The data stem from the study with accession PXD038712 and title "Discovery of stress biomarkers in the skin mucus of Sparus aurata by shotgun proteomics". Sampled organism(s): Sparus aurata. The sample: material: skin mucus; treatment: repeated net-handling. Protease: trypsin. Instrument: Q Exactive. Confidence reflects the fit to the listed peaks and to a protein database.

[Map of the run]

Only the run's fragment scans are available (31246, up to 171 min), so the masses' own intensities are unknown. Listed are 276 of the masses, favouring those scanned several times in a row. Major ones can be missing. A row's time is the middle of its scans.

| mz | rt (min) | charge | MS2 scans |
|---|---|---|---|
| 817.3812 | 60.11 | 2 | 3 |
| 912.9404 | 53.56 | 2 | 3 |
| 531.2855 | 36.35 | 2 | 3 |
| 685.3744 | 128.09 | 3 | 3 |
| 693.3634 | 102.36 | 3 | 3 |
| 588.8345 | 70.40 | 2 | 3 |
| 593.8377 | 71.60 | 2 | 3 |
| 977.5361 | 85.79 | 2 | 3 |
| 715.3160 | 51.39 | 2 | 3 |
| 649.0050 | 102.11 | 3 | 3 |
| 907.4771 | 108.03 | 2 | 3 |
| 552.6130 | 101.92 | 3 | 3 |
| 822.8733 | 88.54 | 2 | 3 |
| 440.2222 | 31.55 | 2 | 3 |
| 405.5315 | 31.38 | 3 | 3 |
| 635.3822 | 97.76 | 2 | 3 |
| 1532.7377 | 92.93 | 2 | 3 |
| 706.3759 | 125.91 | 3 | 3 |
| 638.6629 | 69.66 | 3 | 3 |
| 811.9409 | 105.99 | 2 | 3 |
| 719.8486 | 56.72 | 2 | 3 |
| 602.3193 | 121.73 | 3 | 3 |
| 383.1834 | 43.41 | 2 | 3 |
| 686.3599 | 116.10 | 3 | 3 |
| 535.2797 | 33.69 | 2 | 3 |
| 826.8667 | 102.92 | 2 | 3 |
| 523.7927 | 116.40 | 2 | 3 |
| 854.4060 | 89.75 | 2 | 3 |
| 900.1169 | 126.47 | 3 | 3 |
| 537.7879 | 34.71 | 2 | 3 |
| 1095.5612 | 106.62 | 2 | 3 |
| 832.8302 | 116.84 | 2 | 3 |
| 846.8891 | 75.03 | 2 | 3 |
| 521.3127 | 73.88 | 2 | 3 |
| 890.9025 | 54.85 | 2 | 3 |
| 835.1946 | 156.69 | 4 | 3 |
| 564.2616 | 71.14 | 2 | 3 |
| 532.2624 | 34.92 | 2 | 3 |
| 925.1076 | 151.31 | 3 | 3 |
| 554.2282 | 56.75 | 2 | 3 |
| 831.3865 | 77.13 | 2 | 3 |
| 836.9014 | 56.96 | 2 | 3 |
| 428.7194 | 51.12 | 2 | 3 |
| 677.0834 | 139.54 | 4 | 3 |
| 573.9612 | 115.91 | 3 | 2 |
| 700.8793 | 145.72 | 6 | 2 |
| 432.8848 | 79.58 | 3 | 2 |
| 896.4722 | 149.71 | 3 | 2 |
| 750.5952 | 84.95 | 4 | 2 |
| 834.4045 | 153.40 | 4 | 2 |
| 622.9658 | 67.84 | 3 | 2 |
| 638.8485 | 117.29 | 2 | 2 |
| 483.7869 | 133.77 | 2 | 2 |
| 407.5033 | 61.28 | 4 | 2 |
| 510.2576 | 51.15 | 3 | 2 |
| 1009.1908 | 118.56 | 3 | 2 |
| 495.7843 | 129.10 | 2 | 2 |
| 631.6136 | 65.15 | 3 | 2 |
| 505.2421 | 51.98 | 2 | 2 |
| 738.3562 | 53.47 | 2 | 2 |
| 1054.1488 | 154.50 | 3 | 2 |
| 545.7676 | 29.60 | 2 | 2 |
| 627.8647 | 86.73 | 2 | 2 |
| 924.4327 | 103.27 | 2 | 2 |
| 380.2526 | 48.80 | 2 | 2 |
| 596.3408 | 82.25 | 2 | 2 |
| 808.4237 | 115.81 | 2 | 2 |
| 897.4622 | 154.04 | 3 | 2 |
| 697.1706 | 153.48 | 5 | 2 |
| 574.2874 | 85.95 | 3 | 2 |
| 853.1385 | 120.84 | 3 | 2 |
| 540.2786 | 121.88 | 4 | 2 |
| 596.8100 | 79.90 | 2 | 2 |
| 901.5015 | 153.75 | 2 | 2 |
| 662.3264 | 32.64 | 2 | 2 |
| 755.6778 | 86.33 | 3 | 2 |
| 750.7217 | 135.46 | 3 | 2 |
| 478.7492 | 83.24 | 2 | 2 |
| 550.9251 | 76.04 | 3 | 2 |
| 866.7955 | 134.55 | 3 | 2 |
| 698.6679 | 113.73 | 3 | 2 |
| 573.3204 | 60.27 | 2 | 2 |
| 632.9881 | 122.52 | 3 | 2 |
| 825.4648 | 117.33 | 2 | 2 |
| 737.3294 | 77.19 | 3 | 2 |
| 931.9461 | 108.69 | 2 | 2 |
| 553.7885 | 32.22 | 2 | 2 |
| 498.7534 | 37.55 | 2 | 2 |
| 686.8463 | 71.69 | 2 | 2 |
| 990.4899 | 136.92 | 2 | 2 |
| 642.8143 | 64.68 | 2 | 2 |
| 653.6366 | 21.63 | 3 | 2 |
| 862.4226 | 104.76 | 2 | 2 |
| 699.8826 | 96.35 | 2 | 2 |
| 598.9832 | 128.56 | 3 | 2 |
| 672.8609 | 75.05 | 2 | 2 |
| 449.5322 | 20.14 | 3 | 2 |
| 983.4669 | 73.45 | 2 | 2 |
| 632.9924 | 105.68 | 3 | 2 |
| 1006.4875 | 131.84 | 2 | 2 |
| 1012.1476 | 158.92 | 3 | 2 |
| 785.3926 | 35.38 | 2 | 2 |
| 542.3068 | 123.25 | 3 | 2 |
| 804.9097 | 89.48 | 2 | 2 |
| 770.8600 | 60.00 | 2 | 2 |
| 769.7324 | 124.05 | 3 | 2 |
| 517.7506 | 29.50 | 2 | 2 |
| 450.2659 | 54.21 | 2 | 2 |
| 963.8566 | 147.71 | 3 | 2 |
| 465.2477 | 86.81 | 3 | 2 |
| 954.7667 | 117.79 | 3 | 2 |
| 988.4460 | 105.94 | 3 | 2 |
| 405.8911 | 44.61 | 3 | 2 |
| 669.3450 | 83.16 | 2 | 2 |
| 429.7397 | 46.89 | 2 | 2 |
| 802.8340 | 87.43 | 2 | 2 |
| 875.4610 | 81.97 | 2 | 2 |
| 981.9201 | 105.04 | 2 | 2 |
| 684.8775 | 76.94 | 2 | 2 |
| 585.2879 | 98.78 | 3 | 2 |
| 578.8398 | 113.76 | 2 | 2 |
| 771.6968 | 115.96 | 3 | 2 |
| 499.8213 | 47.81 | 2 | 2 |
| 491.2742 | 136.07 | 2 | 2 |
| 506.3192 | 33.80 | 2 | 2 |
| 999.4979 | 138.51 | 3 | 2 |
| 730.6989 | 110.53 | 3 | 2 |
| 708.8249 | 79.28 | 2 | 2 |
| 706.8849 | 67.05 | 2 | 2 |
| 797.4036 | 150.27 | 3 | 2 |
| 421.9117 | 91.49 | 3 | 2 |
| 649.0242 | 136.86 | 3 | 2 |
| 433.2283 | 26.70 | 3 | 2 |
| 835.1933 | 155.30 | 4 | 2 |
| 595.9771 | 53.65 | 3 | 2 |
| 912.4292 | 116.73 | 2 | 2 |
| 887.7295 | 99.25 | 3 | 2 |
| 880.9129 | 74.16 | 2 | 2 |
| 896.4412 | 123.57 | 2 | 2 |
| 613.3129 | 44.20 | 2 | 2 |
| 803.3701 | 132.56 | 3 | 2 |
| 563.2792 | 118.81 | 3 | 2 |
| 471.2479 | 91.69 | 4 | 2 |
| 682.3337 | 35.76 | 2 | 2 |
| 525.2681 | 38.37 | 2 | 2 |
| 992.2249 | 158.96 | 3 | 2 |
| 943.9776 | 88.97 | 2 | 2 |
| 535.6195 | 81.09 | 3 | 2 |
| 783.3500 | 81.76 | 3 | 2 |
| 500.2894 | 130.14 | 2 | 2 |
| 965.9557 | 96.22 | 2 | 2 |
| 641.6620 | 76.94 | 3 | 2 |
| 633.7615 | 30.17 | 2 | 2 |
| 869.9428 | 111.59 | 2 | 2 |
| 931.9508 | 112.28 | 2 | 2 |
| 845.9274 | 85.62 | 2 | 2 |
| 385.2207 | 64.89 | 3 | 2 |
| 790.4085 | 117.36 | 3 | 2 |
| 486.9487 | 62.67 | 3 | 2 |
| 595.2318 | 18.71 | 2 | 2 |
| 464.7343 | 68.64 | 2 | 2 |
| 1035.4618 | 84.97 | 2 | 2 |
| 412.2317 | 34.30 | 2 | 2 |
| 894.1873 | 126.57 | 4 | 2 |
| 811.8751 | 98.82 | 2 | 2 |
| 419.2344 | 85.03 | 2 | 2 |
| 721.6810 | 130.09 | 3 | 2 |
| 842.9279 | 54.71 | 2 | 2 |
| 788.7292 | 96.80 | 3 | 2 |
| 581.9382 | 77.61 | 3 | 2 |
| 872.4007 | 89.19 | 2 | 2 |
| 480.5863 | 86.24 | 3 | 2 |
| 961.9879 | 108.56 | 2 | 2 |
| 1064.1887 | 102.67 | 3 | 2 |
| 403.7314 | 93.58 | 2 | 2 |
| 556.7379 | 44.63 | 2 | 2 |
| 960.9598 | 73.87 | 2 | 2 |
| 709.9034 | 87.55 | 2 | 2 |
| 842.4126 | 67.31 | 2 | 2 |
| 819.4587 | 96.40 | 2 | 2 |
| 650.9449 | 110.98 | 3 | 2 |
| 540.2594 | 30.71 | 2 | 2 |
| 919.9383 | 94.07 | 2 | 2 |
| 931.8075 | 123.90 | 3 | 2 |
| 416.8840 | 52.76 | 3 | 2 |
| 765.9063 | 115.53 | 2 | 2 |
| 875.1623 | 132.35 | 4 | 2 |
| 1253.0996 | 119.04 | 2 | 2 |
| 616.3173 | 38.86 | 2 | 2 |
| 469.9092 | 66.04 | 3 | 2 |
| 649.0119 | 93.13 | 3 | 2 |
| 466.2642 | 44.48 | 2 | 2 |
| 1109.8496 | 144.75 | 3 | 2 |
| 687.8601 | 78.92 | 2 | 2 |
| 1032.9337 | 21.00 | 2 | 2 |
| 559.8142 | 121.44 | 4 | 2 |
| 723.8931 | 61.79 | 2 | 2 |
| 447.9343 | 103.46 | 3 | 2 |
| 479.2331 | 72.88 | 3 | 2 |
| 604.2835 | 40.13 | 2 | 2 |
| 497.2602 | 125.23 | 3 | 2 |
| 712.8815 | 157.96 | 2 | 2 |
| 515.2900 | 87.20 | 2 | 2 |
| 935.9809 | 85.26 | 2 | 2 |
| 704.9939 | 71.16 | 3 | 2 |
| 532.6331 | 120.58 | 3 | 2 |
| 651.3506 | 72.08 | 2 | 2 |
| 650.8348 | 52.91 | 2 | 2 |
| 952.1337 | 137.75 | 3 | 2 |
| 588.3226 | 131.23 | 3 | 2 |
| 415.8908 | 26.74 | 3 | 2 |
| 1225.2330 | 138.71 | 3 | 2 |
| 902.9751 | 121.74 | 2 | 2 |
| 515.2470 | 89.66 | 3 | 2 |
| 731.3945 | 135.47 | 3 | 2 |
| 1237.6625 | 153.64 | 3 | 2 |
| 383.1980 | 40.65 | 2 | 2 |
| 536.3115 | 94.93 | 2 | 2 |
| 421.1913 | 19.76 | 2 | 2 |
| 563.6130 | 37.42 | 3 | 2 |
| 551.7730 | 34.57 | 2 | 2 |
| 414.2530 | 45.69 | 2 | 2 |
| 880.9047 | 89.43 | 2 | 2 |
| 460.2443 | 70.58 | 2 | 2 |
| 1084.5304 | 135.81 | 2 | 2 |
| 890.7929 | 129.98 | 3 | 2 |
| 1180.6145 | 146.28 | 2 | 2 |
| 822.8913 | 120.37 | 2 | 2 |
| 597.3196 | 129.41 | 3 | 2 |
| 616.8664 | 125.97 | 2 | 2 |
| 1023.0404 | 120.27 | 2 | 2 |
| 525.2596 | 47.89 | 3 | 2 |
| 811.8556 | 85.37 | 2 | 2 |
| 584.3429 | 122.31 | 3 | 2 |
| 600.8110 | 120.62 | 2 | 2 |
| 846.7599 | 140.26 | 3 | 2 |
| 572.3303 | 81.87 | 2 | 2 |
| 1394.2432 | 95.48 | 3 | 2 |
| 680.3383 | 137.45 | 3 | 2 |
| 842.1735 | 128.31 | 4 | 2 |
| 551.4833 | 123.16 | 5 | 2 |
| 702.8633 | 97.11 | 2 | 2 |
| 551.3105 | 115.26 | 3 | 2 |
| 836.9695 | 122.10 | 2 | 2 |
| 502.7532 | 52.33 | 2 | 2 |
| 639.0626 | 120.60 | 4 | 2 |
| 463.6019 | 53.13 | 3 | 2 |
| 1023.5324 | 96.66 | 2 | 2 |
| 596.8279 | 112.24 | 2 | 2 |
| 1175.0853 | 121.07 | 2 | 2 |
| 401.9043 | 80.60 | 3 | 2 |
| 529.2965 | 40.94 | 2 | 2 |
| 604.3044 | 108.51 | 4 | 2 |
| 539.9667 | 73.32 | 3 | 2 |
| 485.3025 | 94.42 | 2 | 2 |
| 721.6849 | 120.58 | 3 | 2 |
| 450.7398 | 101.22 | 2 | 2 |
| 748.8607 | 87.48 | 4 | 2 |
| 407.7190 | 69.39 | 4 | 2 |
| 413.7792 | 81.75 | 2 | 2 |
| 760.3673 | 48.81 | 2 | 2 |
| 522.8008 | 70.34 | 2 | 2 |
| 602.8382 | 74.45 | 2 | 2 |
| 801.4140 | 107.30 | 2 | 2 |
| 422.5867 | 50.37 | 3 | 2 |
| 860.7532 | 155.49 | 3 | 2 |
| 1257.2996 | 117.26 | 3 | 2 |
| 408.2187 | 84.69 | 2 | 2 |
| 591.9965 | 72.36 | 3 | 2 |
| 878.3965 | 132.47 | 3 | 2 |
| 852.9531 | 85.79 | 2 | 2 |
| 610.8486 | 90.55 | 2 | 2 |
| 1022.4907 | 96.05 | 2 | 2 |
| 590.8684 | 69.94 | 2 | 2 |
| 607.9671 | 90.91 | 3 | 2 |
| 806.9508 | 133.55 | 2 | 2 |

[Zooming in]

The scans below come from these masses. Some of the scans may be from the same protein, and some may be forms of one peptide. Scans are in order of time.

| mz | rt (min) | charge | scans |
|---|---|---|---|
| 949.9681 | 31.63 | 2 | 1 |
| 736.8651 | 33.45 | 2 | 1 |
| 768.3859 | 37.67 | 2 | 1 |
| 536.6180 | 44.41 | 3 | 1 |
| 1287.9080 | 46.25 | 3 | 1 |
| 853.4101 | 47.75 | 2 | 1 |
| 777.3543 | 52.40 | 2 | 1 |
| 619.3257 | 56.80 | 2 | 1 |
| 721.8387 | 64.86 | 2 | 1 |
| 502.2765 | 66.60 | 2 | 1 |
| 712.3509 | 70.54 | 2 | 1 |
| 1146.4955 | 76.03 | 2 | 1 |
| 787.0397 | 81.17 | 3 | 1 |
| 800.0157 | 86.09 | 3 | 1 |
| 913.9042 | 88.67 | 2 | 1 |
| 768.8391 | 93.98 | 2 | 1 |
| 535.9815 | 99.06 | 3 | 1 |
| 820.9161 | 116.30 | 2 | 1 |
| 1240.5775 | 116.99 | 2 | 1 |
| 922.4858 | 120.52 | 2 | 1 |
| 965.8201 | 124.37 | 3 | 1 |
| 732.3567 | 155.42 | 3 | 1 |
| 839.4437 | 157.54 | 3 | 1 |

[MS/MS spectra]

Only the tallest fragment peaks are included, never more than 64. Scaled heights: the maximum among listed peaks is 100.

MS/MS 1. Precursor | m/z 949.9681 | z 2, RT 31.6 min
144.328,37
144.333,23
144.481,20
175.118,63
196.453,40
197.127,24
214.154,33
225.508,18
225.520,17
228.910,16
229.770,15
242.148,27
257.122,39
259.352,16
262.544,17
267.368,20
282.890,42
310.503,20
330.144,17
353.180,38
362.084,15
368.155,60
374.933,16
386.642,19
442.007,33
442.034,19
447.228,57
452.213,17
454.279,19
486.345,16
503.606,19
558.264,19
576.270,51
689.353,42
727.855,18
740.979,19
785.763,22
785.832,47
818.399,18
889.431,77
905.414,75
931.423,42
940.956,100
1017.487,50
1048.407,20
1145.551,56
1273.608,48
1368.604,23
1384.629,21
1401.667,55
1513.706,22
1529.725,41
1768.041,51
Assigned peaks: {"y1": 175.118, "a2": 214.154, "b2": 242.148, "QQ internal": 257.122, "b3-17": 353.180, "y5": 447.228, "y6-18": 558.264, "y6": 576.270, "y7": 689.353, "y8": 818.399, "y9": 889.431, "p-18(2+)": 940.956, "y10": 1017.487, "y11": 1145.551, "y12": 1273.608, "y13-17": 1384.629, "y13": 1401.667, "y14": 1529.725}
Candidate: QLQQQQQQAELEGGGTR
Probability correct: 0.99
Competing matches: none

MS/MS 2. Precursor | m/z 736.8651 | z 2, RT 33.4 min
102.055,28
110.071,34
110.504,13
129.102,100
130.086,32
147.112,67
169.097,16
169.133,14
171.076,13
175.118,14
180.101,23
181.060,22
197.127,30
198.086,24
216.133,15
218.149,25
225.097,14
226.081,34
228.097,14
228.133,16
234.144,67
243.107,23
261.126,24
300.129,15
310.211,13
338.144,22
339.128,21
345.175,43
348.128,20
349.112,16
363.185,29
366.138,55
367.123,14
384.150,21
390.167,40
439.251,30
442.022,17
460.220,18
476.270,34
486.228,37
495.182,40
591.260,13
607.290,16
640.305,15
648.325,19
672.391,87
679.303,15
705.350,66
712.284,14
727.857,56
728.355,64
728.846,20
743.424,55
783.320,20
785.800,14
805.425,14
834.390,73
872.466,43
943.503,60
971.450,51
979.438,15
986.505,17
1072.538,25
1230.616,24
Assigned peaks: {"E immonium": 102.055, "y1-18": 129.102, "y1-17": 130.086, "y1": 147.112, "AP internal": 169.097, "PV-28 internal": 169.133, "PV internal": 197.127, "y2-18": 216.133, "b2-18": 225.097, "b2-17": 226.081, "y2": 234.144, "b2": 243.107, "b3": 300.129, "PVI internal": 310.211, "y3-18": 345.175, "y3": 363.185, "b4-17": 384.150, "PVIE internal": 439.251, "y4": 476.270, "y6": 672.391, "b7-18": 712.284, "p-18(2+)": 727.857, "p-18(2+) iso1": 728.355, "y7": 743.424, "b8-18": 783.320, "y8": 872.466, "y9": 943.503, "b10-18": 979.438, "y10": 1072.538, "y12": 1230.616}
Candidate: QNGTEAEAPVIESK
Probability correct: 0.99
Competing matches: none

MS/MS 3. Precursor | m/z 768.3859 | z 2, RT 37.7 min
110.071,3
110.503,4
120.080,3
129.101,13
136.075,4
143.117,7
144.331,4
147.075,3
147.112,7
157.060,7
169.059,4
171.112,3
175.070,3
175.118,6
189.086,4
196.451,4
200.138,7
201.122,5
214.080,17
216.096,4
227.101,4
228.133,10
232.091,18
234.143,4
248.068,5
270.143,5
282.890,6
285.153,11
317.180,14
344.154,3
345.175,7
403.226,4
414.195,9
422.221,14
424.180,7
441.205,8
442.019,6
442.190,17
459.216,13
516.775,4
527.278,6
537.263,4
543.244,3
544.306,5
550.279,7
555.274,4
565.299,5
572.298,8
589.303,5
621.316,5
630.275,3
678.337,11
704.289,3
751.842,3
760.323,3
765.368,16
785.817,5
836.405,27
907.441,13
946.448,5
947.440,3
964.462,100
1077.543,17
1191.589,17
Assigned peaks: {"y1-18": 129.101, "GL-28 internal": 143.117, "a2": 147.075, "y1": 147.112, "b2-18": 157.060, "GL internal": 171.112, "b2": 175.070, "ST internal": 189.086, "LN-28 internal": 200.138, "b3-18": 214.080, "QS internal": 216.096, "LN internal": 228.133, "b3": 232.091, "y2": 234.143, "GLN internal": 285.153, "y3-18": 317.180, "SGAQ internal": 344.154, "b4": 345.175, "y4": 422.221, "b5-18": 441.205, "b5-17": 442.190, "b5": 459.216, "a6": 544.306, "y5": 550.279, "b6-17": 555.274, "b6": 572.298, "y6": 621.316, "y7": 678.337, "y8": 765.368, "y9": 836.405, "y10": 907.441, "y11-18": 946.448, "y11-17": 947.440, "y11": 964.462, "y12": 1077.543, "y13": 1191.589}
Candidate: SSGLNIGAASGAQSTSK
Probability correct: 0.99
Competing matches: none

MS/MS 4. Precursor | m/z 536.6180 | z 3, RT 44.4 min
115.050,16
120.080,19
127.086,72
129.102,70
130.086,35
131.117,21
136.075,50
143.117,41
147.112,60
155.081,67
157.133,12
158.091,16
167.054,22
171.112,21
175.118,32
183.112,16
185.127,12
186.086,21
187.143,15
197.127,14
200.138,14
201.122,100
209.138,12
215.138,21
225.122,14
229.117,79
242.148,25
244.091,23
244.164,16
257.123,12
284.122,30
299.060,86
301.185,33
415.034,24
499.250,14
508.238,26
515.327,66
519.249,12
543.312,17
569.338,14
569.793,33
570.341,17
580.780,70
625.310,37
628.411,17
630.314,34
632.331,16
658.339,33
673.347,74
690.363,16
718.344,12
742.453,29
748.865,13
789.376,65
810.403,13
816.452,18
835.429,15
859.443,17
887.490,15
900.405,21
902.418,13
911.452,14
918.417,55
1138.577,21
Assigned peaks: {"y1-18": 129.102, "y1-17": 130.086, "y1": 147.112, "a2": 201.122, "b2": 229.117, "y11(2+)": 569.793, "y12-17(2+)": 625.310, "y6": 673.347, "y13(2+)": 690.363, "y7": 810.403, "y8": 911.452, "y11": 1138.577}
Candidate: VELQGGLTHPNDTVK
Probability correct: 0.90
Competing matches: none
Likely interfering peptide: GPEMDIEGPK (2+), giving b2 155.081, y2 244.164, b3 284.122, y3 301.185, y5 543.312, y6 658.339, y7 789.376, y8 918.417

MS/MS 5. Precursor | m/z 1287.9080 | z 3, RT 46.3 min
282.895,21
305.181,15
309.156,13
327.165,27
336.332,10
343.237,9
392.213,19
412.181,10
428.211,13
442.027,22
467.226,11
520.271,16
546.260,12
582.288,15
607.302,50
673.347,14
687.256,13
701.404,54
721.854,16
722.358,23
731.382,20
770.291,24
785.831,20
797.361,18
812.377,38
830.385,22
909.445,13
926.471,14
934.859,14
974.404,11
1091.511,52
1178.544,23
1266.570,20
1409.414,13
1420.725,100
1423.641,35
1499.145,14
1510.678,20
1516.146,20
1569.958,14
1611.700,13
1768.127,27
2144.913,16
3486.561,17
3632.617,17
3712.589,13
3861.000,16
Assigned peaks: {"y3": 305.181, "PTQ-18 internal": 309.156, "PTQ internal": 327.165, "y4": 392.213, "PTQT internal": 428.211, "y5": 520.271, "y10(2+)": 546.260, "y6": 607.302, "y16-18(2+)": 797.361, "b8-18": 812.377, "b8": 830.385, "y10": 1091.511, "y11": 1178.544, "y14": 1423.641, "y15": 1510.678, "y32(2+)": 1516.146, "y22": 2144.913}
Candidate: TEPTQTTAPSDSGGGETVGSTSNSTSGTSSPC[+57.0215]NISQSSAK selected as M+1
Probability correct: 0.90
Competing matches: none

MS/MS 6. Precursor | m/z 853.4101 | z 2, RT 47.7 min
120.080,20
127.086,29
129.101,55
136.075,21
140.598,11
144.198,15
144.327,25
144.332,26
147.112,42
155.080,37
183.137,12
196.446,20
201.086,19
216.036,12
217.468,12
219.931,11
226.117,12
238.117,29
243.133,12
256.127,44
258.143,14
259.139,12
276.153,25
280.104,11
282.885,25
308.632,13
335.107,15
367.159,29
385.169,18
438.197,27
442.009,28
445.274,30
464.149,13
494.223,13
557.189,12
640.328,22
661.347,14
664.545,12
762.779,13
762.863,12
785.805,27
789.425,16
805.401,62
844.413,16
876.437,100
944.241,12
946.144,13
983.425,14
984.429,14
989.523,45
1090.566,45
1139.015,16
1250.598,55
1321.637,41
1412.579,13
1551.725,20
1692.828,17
Assigned peaks: {"a2": 127.086, "y1-18": 129.101, "y1": 147.112, "b2": 155.080, "EA internal": 201.086, "b3-18": 238.117, "b3": 256.127, "b4-18": 367.159, "b4": 385.169, "b5-18": 438.197, "y4": 445.274, "y6": 661.347, "y8": 805.401, "y9": 876.437, "y10": 989.523, "y11": 1090.566, "y12": 1250.598, "y13": 1321.637, "y15": 1551.725}
Candidate: GPTEAC[+57.0215]TIAGSSEGQLK
Probability correct: 0.99
Competing matches: none

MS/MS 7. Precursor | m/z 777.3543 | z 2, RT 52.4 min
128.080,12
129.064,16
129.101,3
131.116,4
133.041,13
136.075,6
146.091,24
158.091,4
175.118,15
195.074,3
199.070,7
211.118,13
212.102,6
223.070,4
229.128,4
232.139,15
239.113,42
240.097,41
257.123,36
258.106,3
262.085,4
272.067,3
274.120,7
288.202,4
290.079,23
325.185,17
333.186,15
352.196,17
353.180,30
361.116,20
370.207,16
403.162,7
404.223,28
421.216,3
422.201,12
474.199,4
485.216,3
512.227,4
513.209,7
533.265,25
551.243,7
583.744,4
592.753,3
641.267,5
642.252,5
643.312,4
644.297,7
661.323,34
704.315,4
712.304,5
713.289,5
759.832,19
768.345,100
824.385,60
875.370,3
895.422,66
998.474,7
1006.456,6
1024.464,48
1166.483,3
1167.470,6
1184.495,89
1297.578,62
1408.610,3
Assigned peaks: {"C(cam) immonium": 133.041, "Y immonium": 136.075, "y1-17": 158.091, "y1": 175.118, "a2": 229.128, "y2": 232.139, "b2-18": 239.113, "b2-17": 240.097, "b2": 257.123, "QE internal": 258.106, "C[+57.0215]E-28 internal": 262.085, "C[+57.0215]E-18 internal": 272.067, "IC[+57.0215] internal": 274.120, "C[+57.0215]E internal": 290.079, "y3": 333.186, "b3-18": 352.196, "b3-17": 353.180, "C[+57.0215]EA internal": 361.116, "b3": 370.207, "IC[+57.0215]E internal": 403.162, "y4": 404.223, "IC[+57.0215]EA internal": 474.199, "b4-18": 512.227, "b4-17": 513.209, "y5": 533.265, "y10-18(2+)": 583.744, "y10(2+)": 592.753, "b5-18": 641.267, "b5-17": 642.252, "y6-18": 643.312, "y6-17": 644.297, "y6": 661.323, "y12-18(2+)": 704.315, "b6-18": 712.304, "b6-17": 713.289, "p-18(2+)": 768.345, "y7": 824.385, "b7-18": 875.370, "y8": 895.422, "y9-18": 1006.456, "y9": 1024.464, "y10-18": 1166.483, "y10-17": 1167.470, "y10": 1184.495, "y11": 1297.578, "y12-17": 1408.610}
Candidate: QQIC[+57.0215]EAYQEATGR
Probability correct: 0.99
Competing matches: none

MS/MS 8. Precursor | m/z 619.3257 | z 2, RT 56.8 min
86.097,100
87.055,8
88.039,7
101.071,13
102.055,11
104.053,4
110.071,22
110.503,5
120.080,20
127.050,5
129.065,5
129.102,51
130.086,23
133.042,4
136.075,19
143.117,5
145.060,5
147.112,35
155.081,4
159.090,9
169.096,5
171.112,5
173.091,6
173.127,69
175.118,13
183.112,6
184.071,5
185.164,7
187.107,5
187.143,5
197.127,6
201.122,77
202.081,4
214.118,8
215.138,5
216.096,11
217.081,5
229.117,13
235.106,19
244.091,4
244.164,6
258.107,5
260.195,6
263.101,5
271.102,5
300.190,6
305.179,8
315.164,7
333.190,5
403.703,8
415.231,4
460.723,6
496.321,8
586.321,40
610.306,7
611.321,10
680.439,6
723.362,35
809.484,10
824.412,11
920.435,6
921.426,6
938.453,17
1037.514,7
Assigned peaks: {"L/I immonium": 86.097, "N immonium": 87.055, "F immonium": 120.080, "y1-18": 129.102, "y1-17": 130.086, "y1": 147.112, "a2": 173.127, "b2-18": 183.112, "b2": 201.122, "VN internal": 214.118, "NT internal": 216.096, "SF internal": 235.106, "b3": 300.190, "y3": 305.179, "VNT internal": 315.164, "y8-18(2+)": 403.703, "y9-18(2+)": 460.723, "y7": 723.362, "y8": 824.412, "y9-18": 920.435, "y9-17": 921.426, "y9": 938.453, "y10": 1037.514}
Candidate: SLVNTPSSFSAK
Probability correct: 0.99
Competing matches: none

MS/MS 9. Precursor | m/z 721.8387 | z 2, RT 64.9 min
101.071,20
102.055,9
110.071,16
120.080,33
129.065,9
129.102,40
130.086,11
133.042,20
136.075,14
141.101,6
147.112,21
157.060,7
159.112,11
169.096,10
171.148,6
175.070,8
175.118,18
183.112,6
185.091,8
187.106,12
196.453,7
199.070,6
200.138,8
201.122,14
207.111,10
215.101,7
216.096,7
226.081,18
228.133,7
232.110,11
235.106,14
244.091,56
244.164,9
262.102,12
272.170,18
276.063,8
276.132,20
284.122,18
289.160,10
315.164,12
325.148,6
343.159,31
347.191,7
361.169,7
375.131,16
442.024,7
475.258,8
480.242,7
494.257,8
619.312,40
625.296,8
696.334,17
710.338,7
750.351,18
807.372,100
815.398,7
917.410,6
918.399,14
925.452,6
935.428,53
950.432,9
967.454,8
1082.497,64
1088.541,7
Assigned peaks: {"Q immonium": 101.071, "F immonium": 120.080, "b2-18": 157.060, "SV-28 internal": 159.112, "SV-18 internal": 169.096, "b2": 175.070, "y1": 175.118, "SV internal": 187.106, "b3-18": 244.091, "b3": 262.102, "FQ internal": 276.132, "y3": 289.160, "b4-18": 343.159, "b4": 361.169, "y5": 475.258, "y7": 619.312, "y8": 750.351, "y9": 807.372, "y10-17": 918.399, "y10": 935.428, "y11": 1082.497}
Candidate: SSSVFQGMGSSVGGR
Probability correct: 0.99
Competing matches: none

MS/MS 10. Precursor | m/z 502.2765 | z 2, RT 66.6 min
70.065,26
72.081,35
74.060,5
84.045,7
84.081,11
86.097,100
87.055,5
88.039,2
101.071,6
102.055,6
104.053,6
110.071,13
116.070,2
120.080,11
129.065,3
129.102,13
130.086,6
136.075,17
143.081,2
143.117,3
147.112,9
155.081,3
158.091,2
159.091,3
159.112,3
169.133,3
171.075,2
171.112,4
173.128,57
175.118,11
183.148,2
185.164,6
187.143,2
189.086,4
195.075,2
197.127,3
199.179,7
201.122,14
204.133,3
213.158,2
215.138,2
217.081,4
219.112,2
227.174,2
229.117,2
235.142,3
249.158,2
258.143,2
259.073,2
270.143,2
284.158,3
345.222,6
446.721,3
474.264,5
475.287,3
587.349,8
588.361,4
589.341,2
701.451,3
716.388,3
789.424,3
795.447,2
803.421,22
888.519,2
Assigned peaks: {"E-18 immonium": 84.045, "L/I immonium": 86.097, "E immonium": 102.055, "GI-28 internal": 143.117, "y1-17": 158.091, "GI internal": 171.112, "a2": 173.128, "y1": 175.118, "SE-28 internal": 189.086, "b2": 201.122, "SE internal": 217.081, "b3-18": 270.143, "y3": 345.222, "y4": 474.264, "y5": 587.349, "y6": 716.388, "y7": 803.421}
Candidate: SLSELEGIR
Probability correct: 0.99
Competing matches: none

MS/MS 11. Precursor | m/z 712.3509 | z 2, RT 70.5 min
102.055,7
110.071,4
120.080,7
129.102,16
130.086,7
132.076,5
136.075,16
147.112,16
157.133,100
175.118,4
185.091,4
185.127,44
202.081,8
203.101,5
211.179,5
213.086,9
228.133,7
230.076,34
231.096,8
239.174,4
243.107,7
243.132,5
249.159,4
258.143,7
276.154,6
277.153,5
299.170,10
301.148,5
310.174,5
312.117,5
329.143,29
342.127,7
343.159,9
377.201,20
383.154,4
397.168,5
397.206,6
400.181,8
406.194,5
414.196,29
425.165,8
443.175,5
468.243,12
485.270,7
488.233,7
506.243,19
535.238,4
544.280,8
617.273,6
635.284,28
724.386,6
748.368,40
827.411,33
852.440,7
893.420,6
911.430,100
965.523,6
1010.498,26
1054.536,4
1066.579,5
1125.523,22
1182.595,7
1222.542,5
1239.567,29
Assigned peaks: {"E immonium": 102.055, "y1-18": 129.102, "y1-17": 130.086, "Y immonium": 136.075, "y1": 147.112, "a2": 157.133, "b2": 185.127, "ND-28 internal": 202.081, "ET-28 internal": 203.101, "ET-18 internal": 213.086, "LN internal": 228.133, "ND internal": 230.076, "ET internal": 231.096, "LE internal": 243.132, "YL-28 internal": 249.159, "y2-18": 258.143, "y2": 276.154, "YL internal": 277.153, "b3": 299.170, "NDV internal": 329.143, "LND internal": 343.159, "y3": 377.201, "b4-17": 397.168, "YLE internal": 406.194, "b4": 414.196, "y4-18": 488.233, "y4": 506.243, "YLEE internal": 535.238, "y5-18": 617.273, "y5": 635.284, "y6": 748.368, "y7-18": 893.420, "y7": 911.430, "y8": 1010.498, "y9": 1125.523, "y10-17": 1222.542, "y10": 1239.567}
Candidate: ALNDVYLEETEK
Probability correct: 0.99
Competing matches: none
Likely interfering peptide: NQGANIPWPASNR (2+), giving y1 175.118, b2 243.107, y5 544.280, y7 827.411, y9 1054.536, y11 1182.595

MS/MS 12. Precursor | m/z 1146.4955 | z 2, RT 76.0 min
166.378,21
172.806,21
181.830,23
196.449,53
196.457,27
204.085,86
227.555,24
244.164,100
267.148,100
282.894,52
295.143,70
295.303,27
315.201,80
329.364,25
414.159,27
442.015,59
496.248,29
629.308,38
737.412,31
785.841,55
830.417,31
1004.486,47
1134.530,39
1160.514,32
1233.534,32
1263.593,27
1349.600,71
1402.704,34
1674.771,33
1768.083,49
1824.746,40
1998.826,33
Assigned peaks: {"y2": 244.164, "a2": 267.148, "b2": 295.143, "y3": 315.201, "y8": 830.417, "y10": 1004.486, "y13": 1349.600, "y18": 1824.746}
Candidate: FFATGSDSESEESSSADEIAPK selected as M+1
Probability correct: 0.90
Competing matches: none

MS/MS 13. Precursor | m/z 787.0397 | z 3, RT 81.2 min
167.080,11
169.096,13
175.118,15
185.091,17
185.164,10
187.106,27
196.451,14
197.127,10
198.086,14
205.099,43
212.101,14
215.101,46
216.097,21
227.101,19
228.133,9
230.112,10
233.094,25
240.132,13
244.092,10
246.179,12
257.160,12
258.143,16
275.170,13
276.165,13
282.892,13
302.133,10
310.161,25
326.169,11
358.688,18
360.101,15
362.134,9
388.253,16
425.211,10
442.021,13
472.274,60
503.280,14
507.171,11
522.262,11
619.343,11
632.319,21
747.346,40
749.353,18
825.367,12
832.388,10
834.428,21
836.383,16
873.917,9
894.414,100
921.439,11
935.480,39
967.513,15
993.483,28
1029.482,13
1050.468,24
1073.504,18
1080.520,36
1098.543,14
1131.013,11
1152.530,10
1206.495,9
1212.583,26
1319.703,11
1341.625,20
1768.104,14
Assigned peaks: {"a2": 187.106, "b2": 215.101, "y2-18": 257.160, "y2-17": 258.143, "y2": 275.170, "b3": 302.133, "DED internal": 360.101, "y3": 388.253, "y4": 503.280, "FDED internal": 507.171, "y5": 632.319, "y6": 747.346, "y7": 894.414, "b9": 921.439, "y8": 993.483, "y18(2+)": 1029.482, "b10": 1050.468, "y9": 1080.520}
Candidate: VDSPSQHGLETQSVFDEDLQK
Probability correct: 0.99
Competing matches: none

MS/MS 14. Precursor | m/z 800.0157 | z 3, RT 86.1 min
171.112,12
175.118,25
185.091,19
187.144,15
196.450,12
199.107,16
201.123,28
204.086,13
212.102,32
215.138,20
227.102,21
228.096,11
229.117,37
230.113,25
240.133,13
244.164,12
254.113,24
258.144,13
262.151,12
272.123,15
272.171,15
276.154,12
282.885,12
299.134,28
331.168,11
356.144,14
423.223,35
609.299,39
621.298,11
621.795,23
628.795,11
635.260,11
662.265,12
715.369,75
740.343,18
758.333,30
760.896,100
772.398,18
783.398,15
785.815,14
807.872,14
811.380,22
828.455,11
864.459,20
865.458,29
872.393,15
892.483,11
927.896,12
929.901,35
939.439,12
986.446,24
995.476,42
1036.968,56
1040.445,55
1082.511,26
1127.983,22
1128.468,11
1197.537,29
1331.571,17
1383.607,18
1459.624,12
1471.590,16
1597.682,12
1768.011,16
Assigned peaks: {"b3-18": 212.102, "b3": 230.113, "SSP-18 internal": 254.113, "y2-18": 258.144, "SSP internal": 272.123, "y2": 276.154, "b4-18": 299.134, "PEE internal": 356.144, "y3": 423.223, "y4": 609.299, "y5": 740.343, "y6": 811.380, "y7": 939.439, "y17(2+)": 1040.445, "y10": 1331.571, "y11": 1459.624}
Candidate: AASSPEEGAHQDNYQAMWFEK selected as M+2
Probability correct: 0.99
Competing matches: none

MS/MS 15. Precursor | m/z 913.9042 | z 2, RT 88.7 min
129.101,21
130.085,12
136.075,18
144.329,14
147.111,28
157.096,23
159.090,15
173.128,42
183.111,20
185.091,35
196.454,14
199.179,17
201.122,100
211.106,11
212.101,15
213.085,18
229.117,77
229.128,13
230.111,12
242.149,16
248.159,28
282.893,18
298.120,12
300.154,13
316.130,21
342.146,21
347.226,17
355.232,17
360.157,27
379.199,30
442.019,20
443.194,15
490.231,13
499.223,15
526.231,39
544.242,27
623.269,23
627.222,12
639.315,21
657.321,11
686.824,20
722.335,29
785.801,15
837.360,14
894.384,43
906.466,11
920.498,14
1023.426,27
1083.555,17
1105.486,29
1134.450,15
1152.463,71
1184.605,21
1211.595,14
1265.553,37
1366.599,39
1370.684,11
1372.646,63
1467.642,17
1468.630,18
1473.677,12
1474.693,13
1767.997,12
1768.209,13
Assigned peaks: {"y1-18": 129.101, "y1-17": 130.085, "y1": 147.111, "a2": 201.122, "b2-18": 211.106, "b2": 229.117, "y2": 248.159, "b3-18": 342.146, "b3": 360.157, "y3": 379.199, "b4-18": 443.194, "y4-18": 490.231, "b5-18": 544.242, "y5": 623.269, "b6-18": 657.321, "y6": 722.335, "y7": 837.360, "y8": 894.384, "y9": 1023.426, "y10-18": 1134.450, "y10": 1152.463, "y11": 1265.553, "y12": 1366.599, "y13": 1467.642}
Candidate: EVMTTIEEGDVDEMTK
Probability correct: 0.99
Competing matches: none
Likely interfering peptide: TVAGGAWTYNTTSAVTVK (2+), giving y3 347.226, y9 920.498, y10 1083.555, y11 1184.605, y12 1370.684

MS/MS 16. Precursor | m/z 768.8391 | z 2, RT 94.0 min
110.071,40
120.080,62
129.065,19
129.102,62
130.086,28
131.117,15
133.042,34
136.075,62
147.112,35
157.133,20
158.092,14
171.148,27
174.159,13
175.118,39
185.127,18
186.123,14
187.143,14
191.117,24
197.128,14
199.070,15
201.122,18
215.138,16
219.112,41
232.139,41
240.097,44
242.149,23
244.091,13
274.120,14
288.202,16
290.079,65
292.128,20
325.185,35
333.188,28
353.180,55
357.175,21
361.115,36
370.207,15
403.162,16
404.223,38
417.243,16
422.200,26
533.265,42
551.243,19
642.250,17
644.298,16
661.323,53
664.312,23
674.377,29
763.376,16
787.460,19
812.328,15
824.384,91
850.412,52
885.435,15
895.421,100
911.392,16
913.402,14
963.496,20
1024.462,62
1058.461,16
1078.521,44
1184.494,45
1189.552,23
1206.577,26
Compared with scan 7, this peptide measures about 17.03 Da lighter. Shared peaks include scan 7's y3, y4, y5, y6, y7, y8, y9 and y10. Moved by the same mass: that scan's b2 to 240.097, b3 to 353.180.
Assigned peaks: {"C(cam) immonium": 133.042, "Y immonium": 136.075, "y1-17": 158.092, "y1": 175.118, "y2": 232.139, "b2": 240.097, "QI internal": 242.149, "IC[+57.0215] internal": 274.120, "C[+57.0215]E internal": 290.079, "YQ internal": 292.128, "a3": 325.185, "y3": 333.188, "b3": 353.180, "C[+57.0215]EA internal": 361.115, "IC[+57.0215]E internal": 403.162, "y4": 404.223, "y5": 533.265, "b5": 642.250, "y6-17": 644.298, "y6": 661.323, "y7": 824.384, "y8": 895.421, "y9": 1024.462, "y10": 1184.494}
Candidate: [-17.0265]-QQIC[+57.0215]EAYQEATGR
Probability correct: 0.99
Competing matches: none

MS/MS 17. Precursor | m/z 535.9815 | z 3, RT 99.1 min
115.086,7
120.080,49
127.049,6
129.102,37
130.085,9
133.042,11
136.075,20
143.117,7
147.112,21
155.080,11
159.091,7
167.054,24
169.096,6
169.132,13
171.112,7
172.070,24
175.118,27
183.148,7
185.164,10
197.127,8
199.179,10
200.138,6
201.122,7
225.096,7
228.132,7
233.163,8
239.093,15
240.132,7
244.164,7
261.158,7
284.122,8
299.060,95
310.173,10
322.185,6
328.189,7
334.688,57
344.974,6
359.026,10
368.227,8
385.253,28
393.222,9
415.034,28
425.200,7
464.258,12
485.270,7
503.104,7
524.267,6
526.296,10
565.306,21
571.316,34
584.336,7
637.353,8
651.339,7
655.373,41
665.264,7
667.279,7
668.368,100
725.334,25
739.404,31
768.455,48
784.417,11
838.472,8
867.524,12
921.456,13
Assigned peaks: {"y1": 175.118, "b2-18": 240.132, "PGE internal": 284.122, "b6(2+)": 328.189, "y6(2+)": 334.688, "y3-17": 368.227, "y3": 385.253, "b4": 485.270, "y5": 571.316, "b5": 584.336, "y6-17": 651.339, "b6": 655.373, "y6": 668.368, "y7": 739.404, "b7": 768.455, "y8": 838.472, "b8": 867.524}
Candidate: KENIVALVAPGEPLR
Probability correct: 0.99
Competing matches: none
Likely interfering peptide: GNIFLVDYK (2+), giving y1 147.112, b2 172.070, y2 310.173, y3 425.200, y4 524.267, y5 637.353, y6 784.417

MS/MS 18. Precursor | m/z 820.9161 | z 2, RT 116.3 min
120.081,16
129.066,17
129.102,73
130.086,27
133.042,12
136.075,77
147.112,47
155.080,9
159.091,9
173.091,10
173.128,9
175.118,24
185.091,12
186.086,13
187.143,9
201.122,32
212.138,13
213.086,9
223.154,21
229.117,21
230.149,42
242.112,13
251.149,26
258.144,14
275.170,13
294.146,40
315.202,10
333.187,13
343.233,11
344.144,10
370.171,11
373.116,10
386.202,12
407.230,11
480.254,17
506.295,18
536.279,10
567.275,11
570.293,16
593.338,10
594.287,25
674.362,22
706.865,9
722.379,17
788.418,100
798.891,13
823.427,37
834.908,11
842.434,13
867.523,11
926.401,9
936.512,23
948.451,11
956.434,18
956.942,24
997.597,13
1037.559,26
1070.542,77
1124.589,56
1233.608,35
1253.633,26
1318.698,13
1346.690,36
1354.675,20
Assigned peaks: {"F immonium": 120.081, "b2": 129.066, "y1": 175.118, "b3": 186.086, "y3": 333.187, "b5-18": 370.171, "y4": 480.254, "y5": 593.338, "y6": 722.379, "y7": 823.427, "y8": 936.512, "y9": 1037.559, "y10": 1124.589, "y11": 1253.633, "y12": 1354.675}
Candidate: GAGTTESTLTEIFASR
Probability correct: 0.90
Competing matches: none

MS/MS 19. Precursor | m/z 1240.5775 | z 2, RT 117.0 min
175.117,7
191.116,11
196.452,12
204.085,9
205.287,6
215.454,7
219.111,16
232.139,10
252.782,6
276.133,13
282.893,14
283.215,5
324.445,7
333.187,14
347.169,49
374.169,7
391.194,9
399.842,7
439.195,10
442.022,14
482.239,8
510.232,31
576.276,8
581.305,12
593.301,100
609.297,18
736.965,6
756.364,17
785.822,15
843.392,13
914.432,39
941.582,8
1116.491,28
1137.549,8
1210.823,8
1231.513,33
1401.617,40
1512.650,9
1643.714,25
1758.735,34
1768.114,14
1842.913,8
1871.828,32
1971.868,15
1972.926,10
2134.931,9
Assigned peaks: none made
Candidate: unknown

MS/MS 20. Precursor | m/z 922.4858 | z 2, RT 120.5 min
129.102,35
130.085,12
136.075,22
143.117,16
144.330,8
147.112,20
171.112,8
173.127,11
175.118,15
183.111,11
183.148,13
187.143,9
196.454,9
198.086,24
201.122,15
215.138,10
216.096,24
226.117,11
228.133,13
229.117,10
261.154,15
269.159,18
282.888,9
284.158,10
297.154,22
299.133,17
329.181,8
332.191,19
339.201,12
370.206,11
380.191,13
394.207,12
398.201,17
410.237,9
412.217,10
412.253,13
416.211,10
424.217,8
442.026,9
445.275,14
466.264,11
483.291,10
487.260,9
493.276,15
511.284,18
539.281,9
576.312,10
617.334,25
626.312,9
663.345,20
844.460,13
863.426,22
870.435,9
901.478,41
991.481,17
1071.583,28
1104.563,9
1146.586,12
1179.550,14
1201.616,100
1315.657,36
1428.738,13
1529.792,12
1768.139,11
Assigned peaks: {"y1-18": 129.102, "y1-17": 130.085, "y1": 147.112, "TV-28 internal": 173.127, "TV-18 internal": 183.111, "TL-28 internal": 187.143, "b3-18": 198.086, "TV internal": 201.122, "TL internal": 215.138, "b3": 216.096, "LN internal": 228.133, "y2": 261.154, "b4-18": 297.154, "TLN internal": 329.181, "y3": 332.191, "PLQ internal": 339.201, "b5-18": 398.201, "PLQA internal": 410.237, "b5": 416.211, "y4": 445.275, "b6-18": 511.284, "PLQAE internal": 539.281, "y5": 576.312, "b7-17": 626.312, "y6": 663.345, "y8": 863.426, "y9": 991.481, "y10": 1104.563, "y11": 1201.616, "y12": 1315.657, "y13": 1428.738, "y14": 1529.792}
Candidate: GGTVTLNPLQAESMLANK
Probability correct: 0.99
Competing matches: none

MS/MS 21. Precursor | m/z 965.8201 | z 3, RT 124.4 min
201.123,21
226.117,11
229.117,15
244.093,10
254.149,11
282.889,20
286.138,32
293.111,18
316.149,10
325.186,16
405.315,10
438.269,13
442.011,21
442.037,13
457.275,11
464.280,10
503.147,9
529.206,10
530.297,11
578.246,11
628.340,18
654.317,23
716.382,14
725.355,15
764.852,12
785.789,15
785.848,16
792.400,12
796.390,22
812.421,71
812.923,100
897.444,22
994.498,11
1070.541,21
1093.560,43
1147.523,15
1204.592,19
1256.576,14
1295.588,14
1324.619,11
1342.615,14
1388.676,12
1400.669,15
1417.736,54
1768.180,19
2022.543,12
Assigned peaks: {"AGP internal": 226.117, "b3": 286.138, "PVQ internal": 325.186, "b5": 578.246, "y6": 654.317, "y7": 725.355, "y8": 796.390, "y9": 897.444, "y11": 1093.560, "y12-17": 1204.592, "y14": 1417.736}
Candidate: DGIYEAGPITLSQMPVQPVTAAGPDHTK selected as M+2
Probability correct: 0.90
Competing matches: none

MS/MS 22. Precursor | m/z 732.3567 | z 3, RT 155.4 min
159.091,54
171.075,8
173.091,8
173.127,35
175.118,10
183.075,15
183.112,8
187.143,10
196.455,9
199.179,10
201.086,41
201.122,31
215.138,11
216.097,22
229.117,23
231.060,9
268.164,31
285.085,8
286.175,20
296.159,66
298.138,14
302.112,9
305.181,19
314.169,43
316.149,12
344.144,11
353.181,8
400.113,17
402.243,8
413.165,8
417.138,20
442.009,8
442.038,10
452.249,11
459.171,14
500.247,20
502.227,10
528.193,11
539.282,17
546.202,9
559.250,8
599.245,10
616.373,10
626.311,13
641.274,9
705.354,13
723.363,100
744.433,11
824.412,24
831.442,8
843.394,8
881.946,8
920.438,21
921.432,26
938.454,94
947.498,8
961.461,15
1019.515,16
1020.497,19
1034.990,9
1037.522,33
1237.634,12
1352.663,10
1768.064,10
Compared with scan 8, the neutral mass is about 957.41 Da heavier. The peaks in common include that scan's y3, y7, y8, y9 and y10.
Assigned peaks: {"W immonium": 159.091, "a2": 173.091, "b2-18": 183.075, "b2": 201.086, "y2-17": 201.122, "NT internal": 216.097, "DL internal": 229.117, "DD internal": 231.060, "a3": 286.175, "b3-18": 296.159, "LDS-18 internal": 298.138, "WD internal": 302.112, "y3": 305.181, "b3": 314.169, "LDS internal": 316.149, "DDL internal": 344.144, "y7-18(2+)": 353.181, "WDD internal": 417.138, "y4": 452.249, "DDLD internal": 459.171, "b4": 500.247, "SLWD internal": 502.227, "y5": 539.282, "y6": 626.311, "y7-18": 705.354, "y7": 723.363, "y8": 824.412, "b7": 843.394, "y9-18": 920.438, "y9-17": 921.432, "y9": 938.454, "y10-18": 1019.515, "y10-17": 1020.497, "y10": 1037.522, "y12": 1237.634, "y13": 1352.663}
Candidate: [+42.0106]-ASLWDDLDSLVNTPSSFSAK
Probability correct: 0.99
Competing matches: none

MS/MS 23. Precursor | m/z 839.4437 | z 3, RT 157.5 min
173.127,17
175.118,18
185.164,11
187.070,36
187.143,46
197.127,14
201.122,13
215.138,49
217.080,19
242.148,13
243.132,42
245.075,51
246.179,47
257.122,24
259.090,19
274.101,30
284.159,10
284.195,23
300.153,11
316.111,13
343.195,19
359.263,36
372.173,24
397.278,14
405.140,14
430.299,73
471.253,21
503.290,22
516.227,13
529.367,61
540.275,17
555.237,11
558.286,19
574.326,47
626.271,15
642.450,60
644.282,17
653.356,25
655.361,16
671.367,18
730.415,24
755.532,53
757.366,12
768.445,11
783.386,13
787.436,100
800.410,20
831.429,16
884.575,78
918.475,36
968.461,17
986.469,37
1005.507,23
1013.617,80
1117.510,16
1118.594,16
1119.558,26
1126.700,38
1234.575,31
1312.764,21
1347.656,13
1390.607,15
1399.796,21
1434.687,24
Assigned peaks: {"SI-28 internal": 173.127, "EG internal": 187.070, "a2": 187.143, "b2-18": 197.127, "SI internal": 201.122, "b2": 215.138, "LQ internal": 242.148, "IE internal": 243.132, "y2": 246.179, "QQ internal": 257.122, "EE internal": 259.090, "SGE internal": 274.101, "LVA internal": 284.195, "IEG internal": 300.153, "EGE internal": 316.111, "b3": 343.195, "y3": 359.263, "ELE internal": 372.173, "LLVA internal": 397.278, "GEMS internal": 405.140, "y4": 430.299, "b4": 471.253, "y5": 529.367, "b5-18": 540.275, "b5": 558.286, "y6": 642.450, "b6-18": 653.356, "b6": 671.367, "y7": 755.532, "b7-17": 783.386, "b7": 800.410, "y8": 884.575, "b9-18": 968.461, "b9": 986.469, "y9": 1013.617, "b10": 1117.510, "y10": 1126.700, "y12": 1312.764, "b13": 1390.607, "y13": 1399.796}
Candidate: TLQQSIEGEMSGELEELLVAIVK
Probability correct: 0.99
Competing matches: none
Likely interfering peptide: DELGASAILTISLDNSMGGVATQVR (3+), giving y1 175.118, b2 245.075, y4 503.290, y5 574.326, b7 644.282, y7 730.415, b8 757.366, y8 787.436, y9 918.475, y10 1005.507, y12 1234.575, y13 1347.656, y14 1434.687

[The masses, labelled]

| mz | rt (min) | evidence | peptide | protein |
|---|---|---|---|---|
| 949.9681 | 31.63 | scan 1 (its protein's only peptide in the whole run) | QLQQQQQQAELEGGGTR | PAS domain-containing protein (A0A671WW91) (rests on one peptide) |
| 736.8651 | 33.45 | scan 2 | QNGTEAEAPVIESK | trim16 |
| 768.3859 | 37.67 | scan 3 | SSGLNIGAASGAQSTSK | KDM3B |
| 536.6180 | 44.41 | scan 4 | VELQGGLTHPNDTVK | PSMD5 |
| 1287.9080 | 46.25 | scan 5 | TEPTQTTAPSDSGGGETVGSTSNSTSGTSSPC[+57.0215]NISQSSAK selected as M+1 | KDM3B |
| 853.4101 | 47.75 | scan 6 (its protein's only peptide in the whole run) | GPTEAC[+57.0215]TIAGSSEGQLK | znf280d (rests on one peptide) |
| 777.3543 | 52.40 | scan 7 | QQIC[+57.0215]EAYQEATGR | ANXA3 |
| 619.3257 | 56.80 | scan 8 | SLVNTPSSFSAK | ANXA3 |
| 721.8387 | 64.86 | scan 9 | SSSVFQGMGSSVGGR | KDM3B |
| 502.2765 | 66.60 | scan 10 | SLSELEGIR | OSBP |
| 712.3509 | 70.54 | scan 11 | ALNDVYLEETEK | ANXA3 |
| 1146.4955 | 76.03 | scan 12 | FFATGSDSESEESSSADEIAPK selected as M+1 | EIF3C |
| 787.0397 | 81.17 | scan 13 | VDSPSQHGLETQSVFDEDLQK | PPP1R21 |
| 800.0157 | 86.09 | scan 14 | AASSPEEGAHQDNYQAMWFEK selected as M+2 | OSBP |
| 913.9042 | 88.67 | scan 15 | EVMTTIEEGDVDEMTK | KDM3B |
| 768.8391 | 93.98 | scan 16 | [-17.0265]-QQIC[+57.0215]EAYQEATGR | ANXA3 |
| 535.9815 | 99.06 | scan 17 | KENIVALVAPGEPLR | trim16 |
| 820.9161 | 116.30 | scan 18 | GAGTTESTLTEIFASR | a variant or close relative of ANXA3 |
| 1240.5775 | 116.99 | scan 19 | unlabelled | - |
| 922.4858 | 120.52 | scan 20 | GGTVTLNPLQAESMLANK | PPP1R21 |
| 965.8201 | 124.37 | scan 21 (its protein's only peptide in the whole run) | DGIYEAGPITLSQMPVQPVTAAGPDHTK selected as M+2 | PAS domain-containing protein (A0A671WW91) (rests on one peptide) |
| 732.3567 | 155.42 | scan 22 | [+42.0106]-ASLWDDLDSLVNTPSSFSAK | ANXA3 |
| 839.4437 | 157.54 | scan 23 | TLQQSIEGEMSGELEELLVAIVK | ANXA3 |

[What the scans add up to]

- Scans 1 and 21: 2 peptides of PAS domain-containing protein (LOC115567748, A0A671WW91). These scans cover residues 133-177 of its 426 residues.
- Scans 2 and 17: 2 peptides of Tripartite motif containing 16 (trim16, A0A671XPR1). These scans cover residues 66-79 and 601-615 of its 636 residues.
- Scans 3, 5, 9 and 15: 4 peptides of Lysine-specific demethylase (KDM3B, A0A671VC46). These scans cover residues 627-658, 1191-1230 and 1615-1630 of its 1791 residues.
- Scans 7, 8, 11, 16, 18, 22 and 23: 6 peptides of Annexin (ANXA3, A0A671XHX9) or of its close relatives.
- Scans 10 and 14: 2 peptides of Oxysterol-binding protein (OSBP, A0A671YCF2). These scans cover residues 170-178 and 709-729 of its 762 residues.
- Scans 13 and 20: 2 peptides of Protein phosphatase 1 regulatory subunit 21 (PPP1R21, A0A671YQL8). These scans cover residues 95-115 and 504-521 of its 786 residues.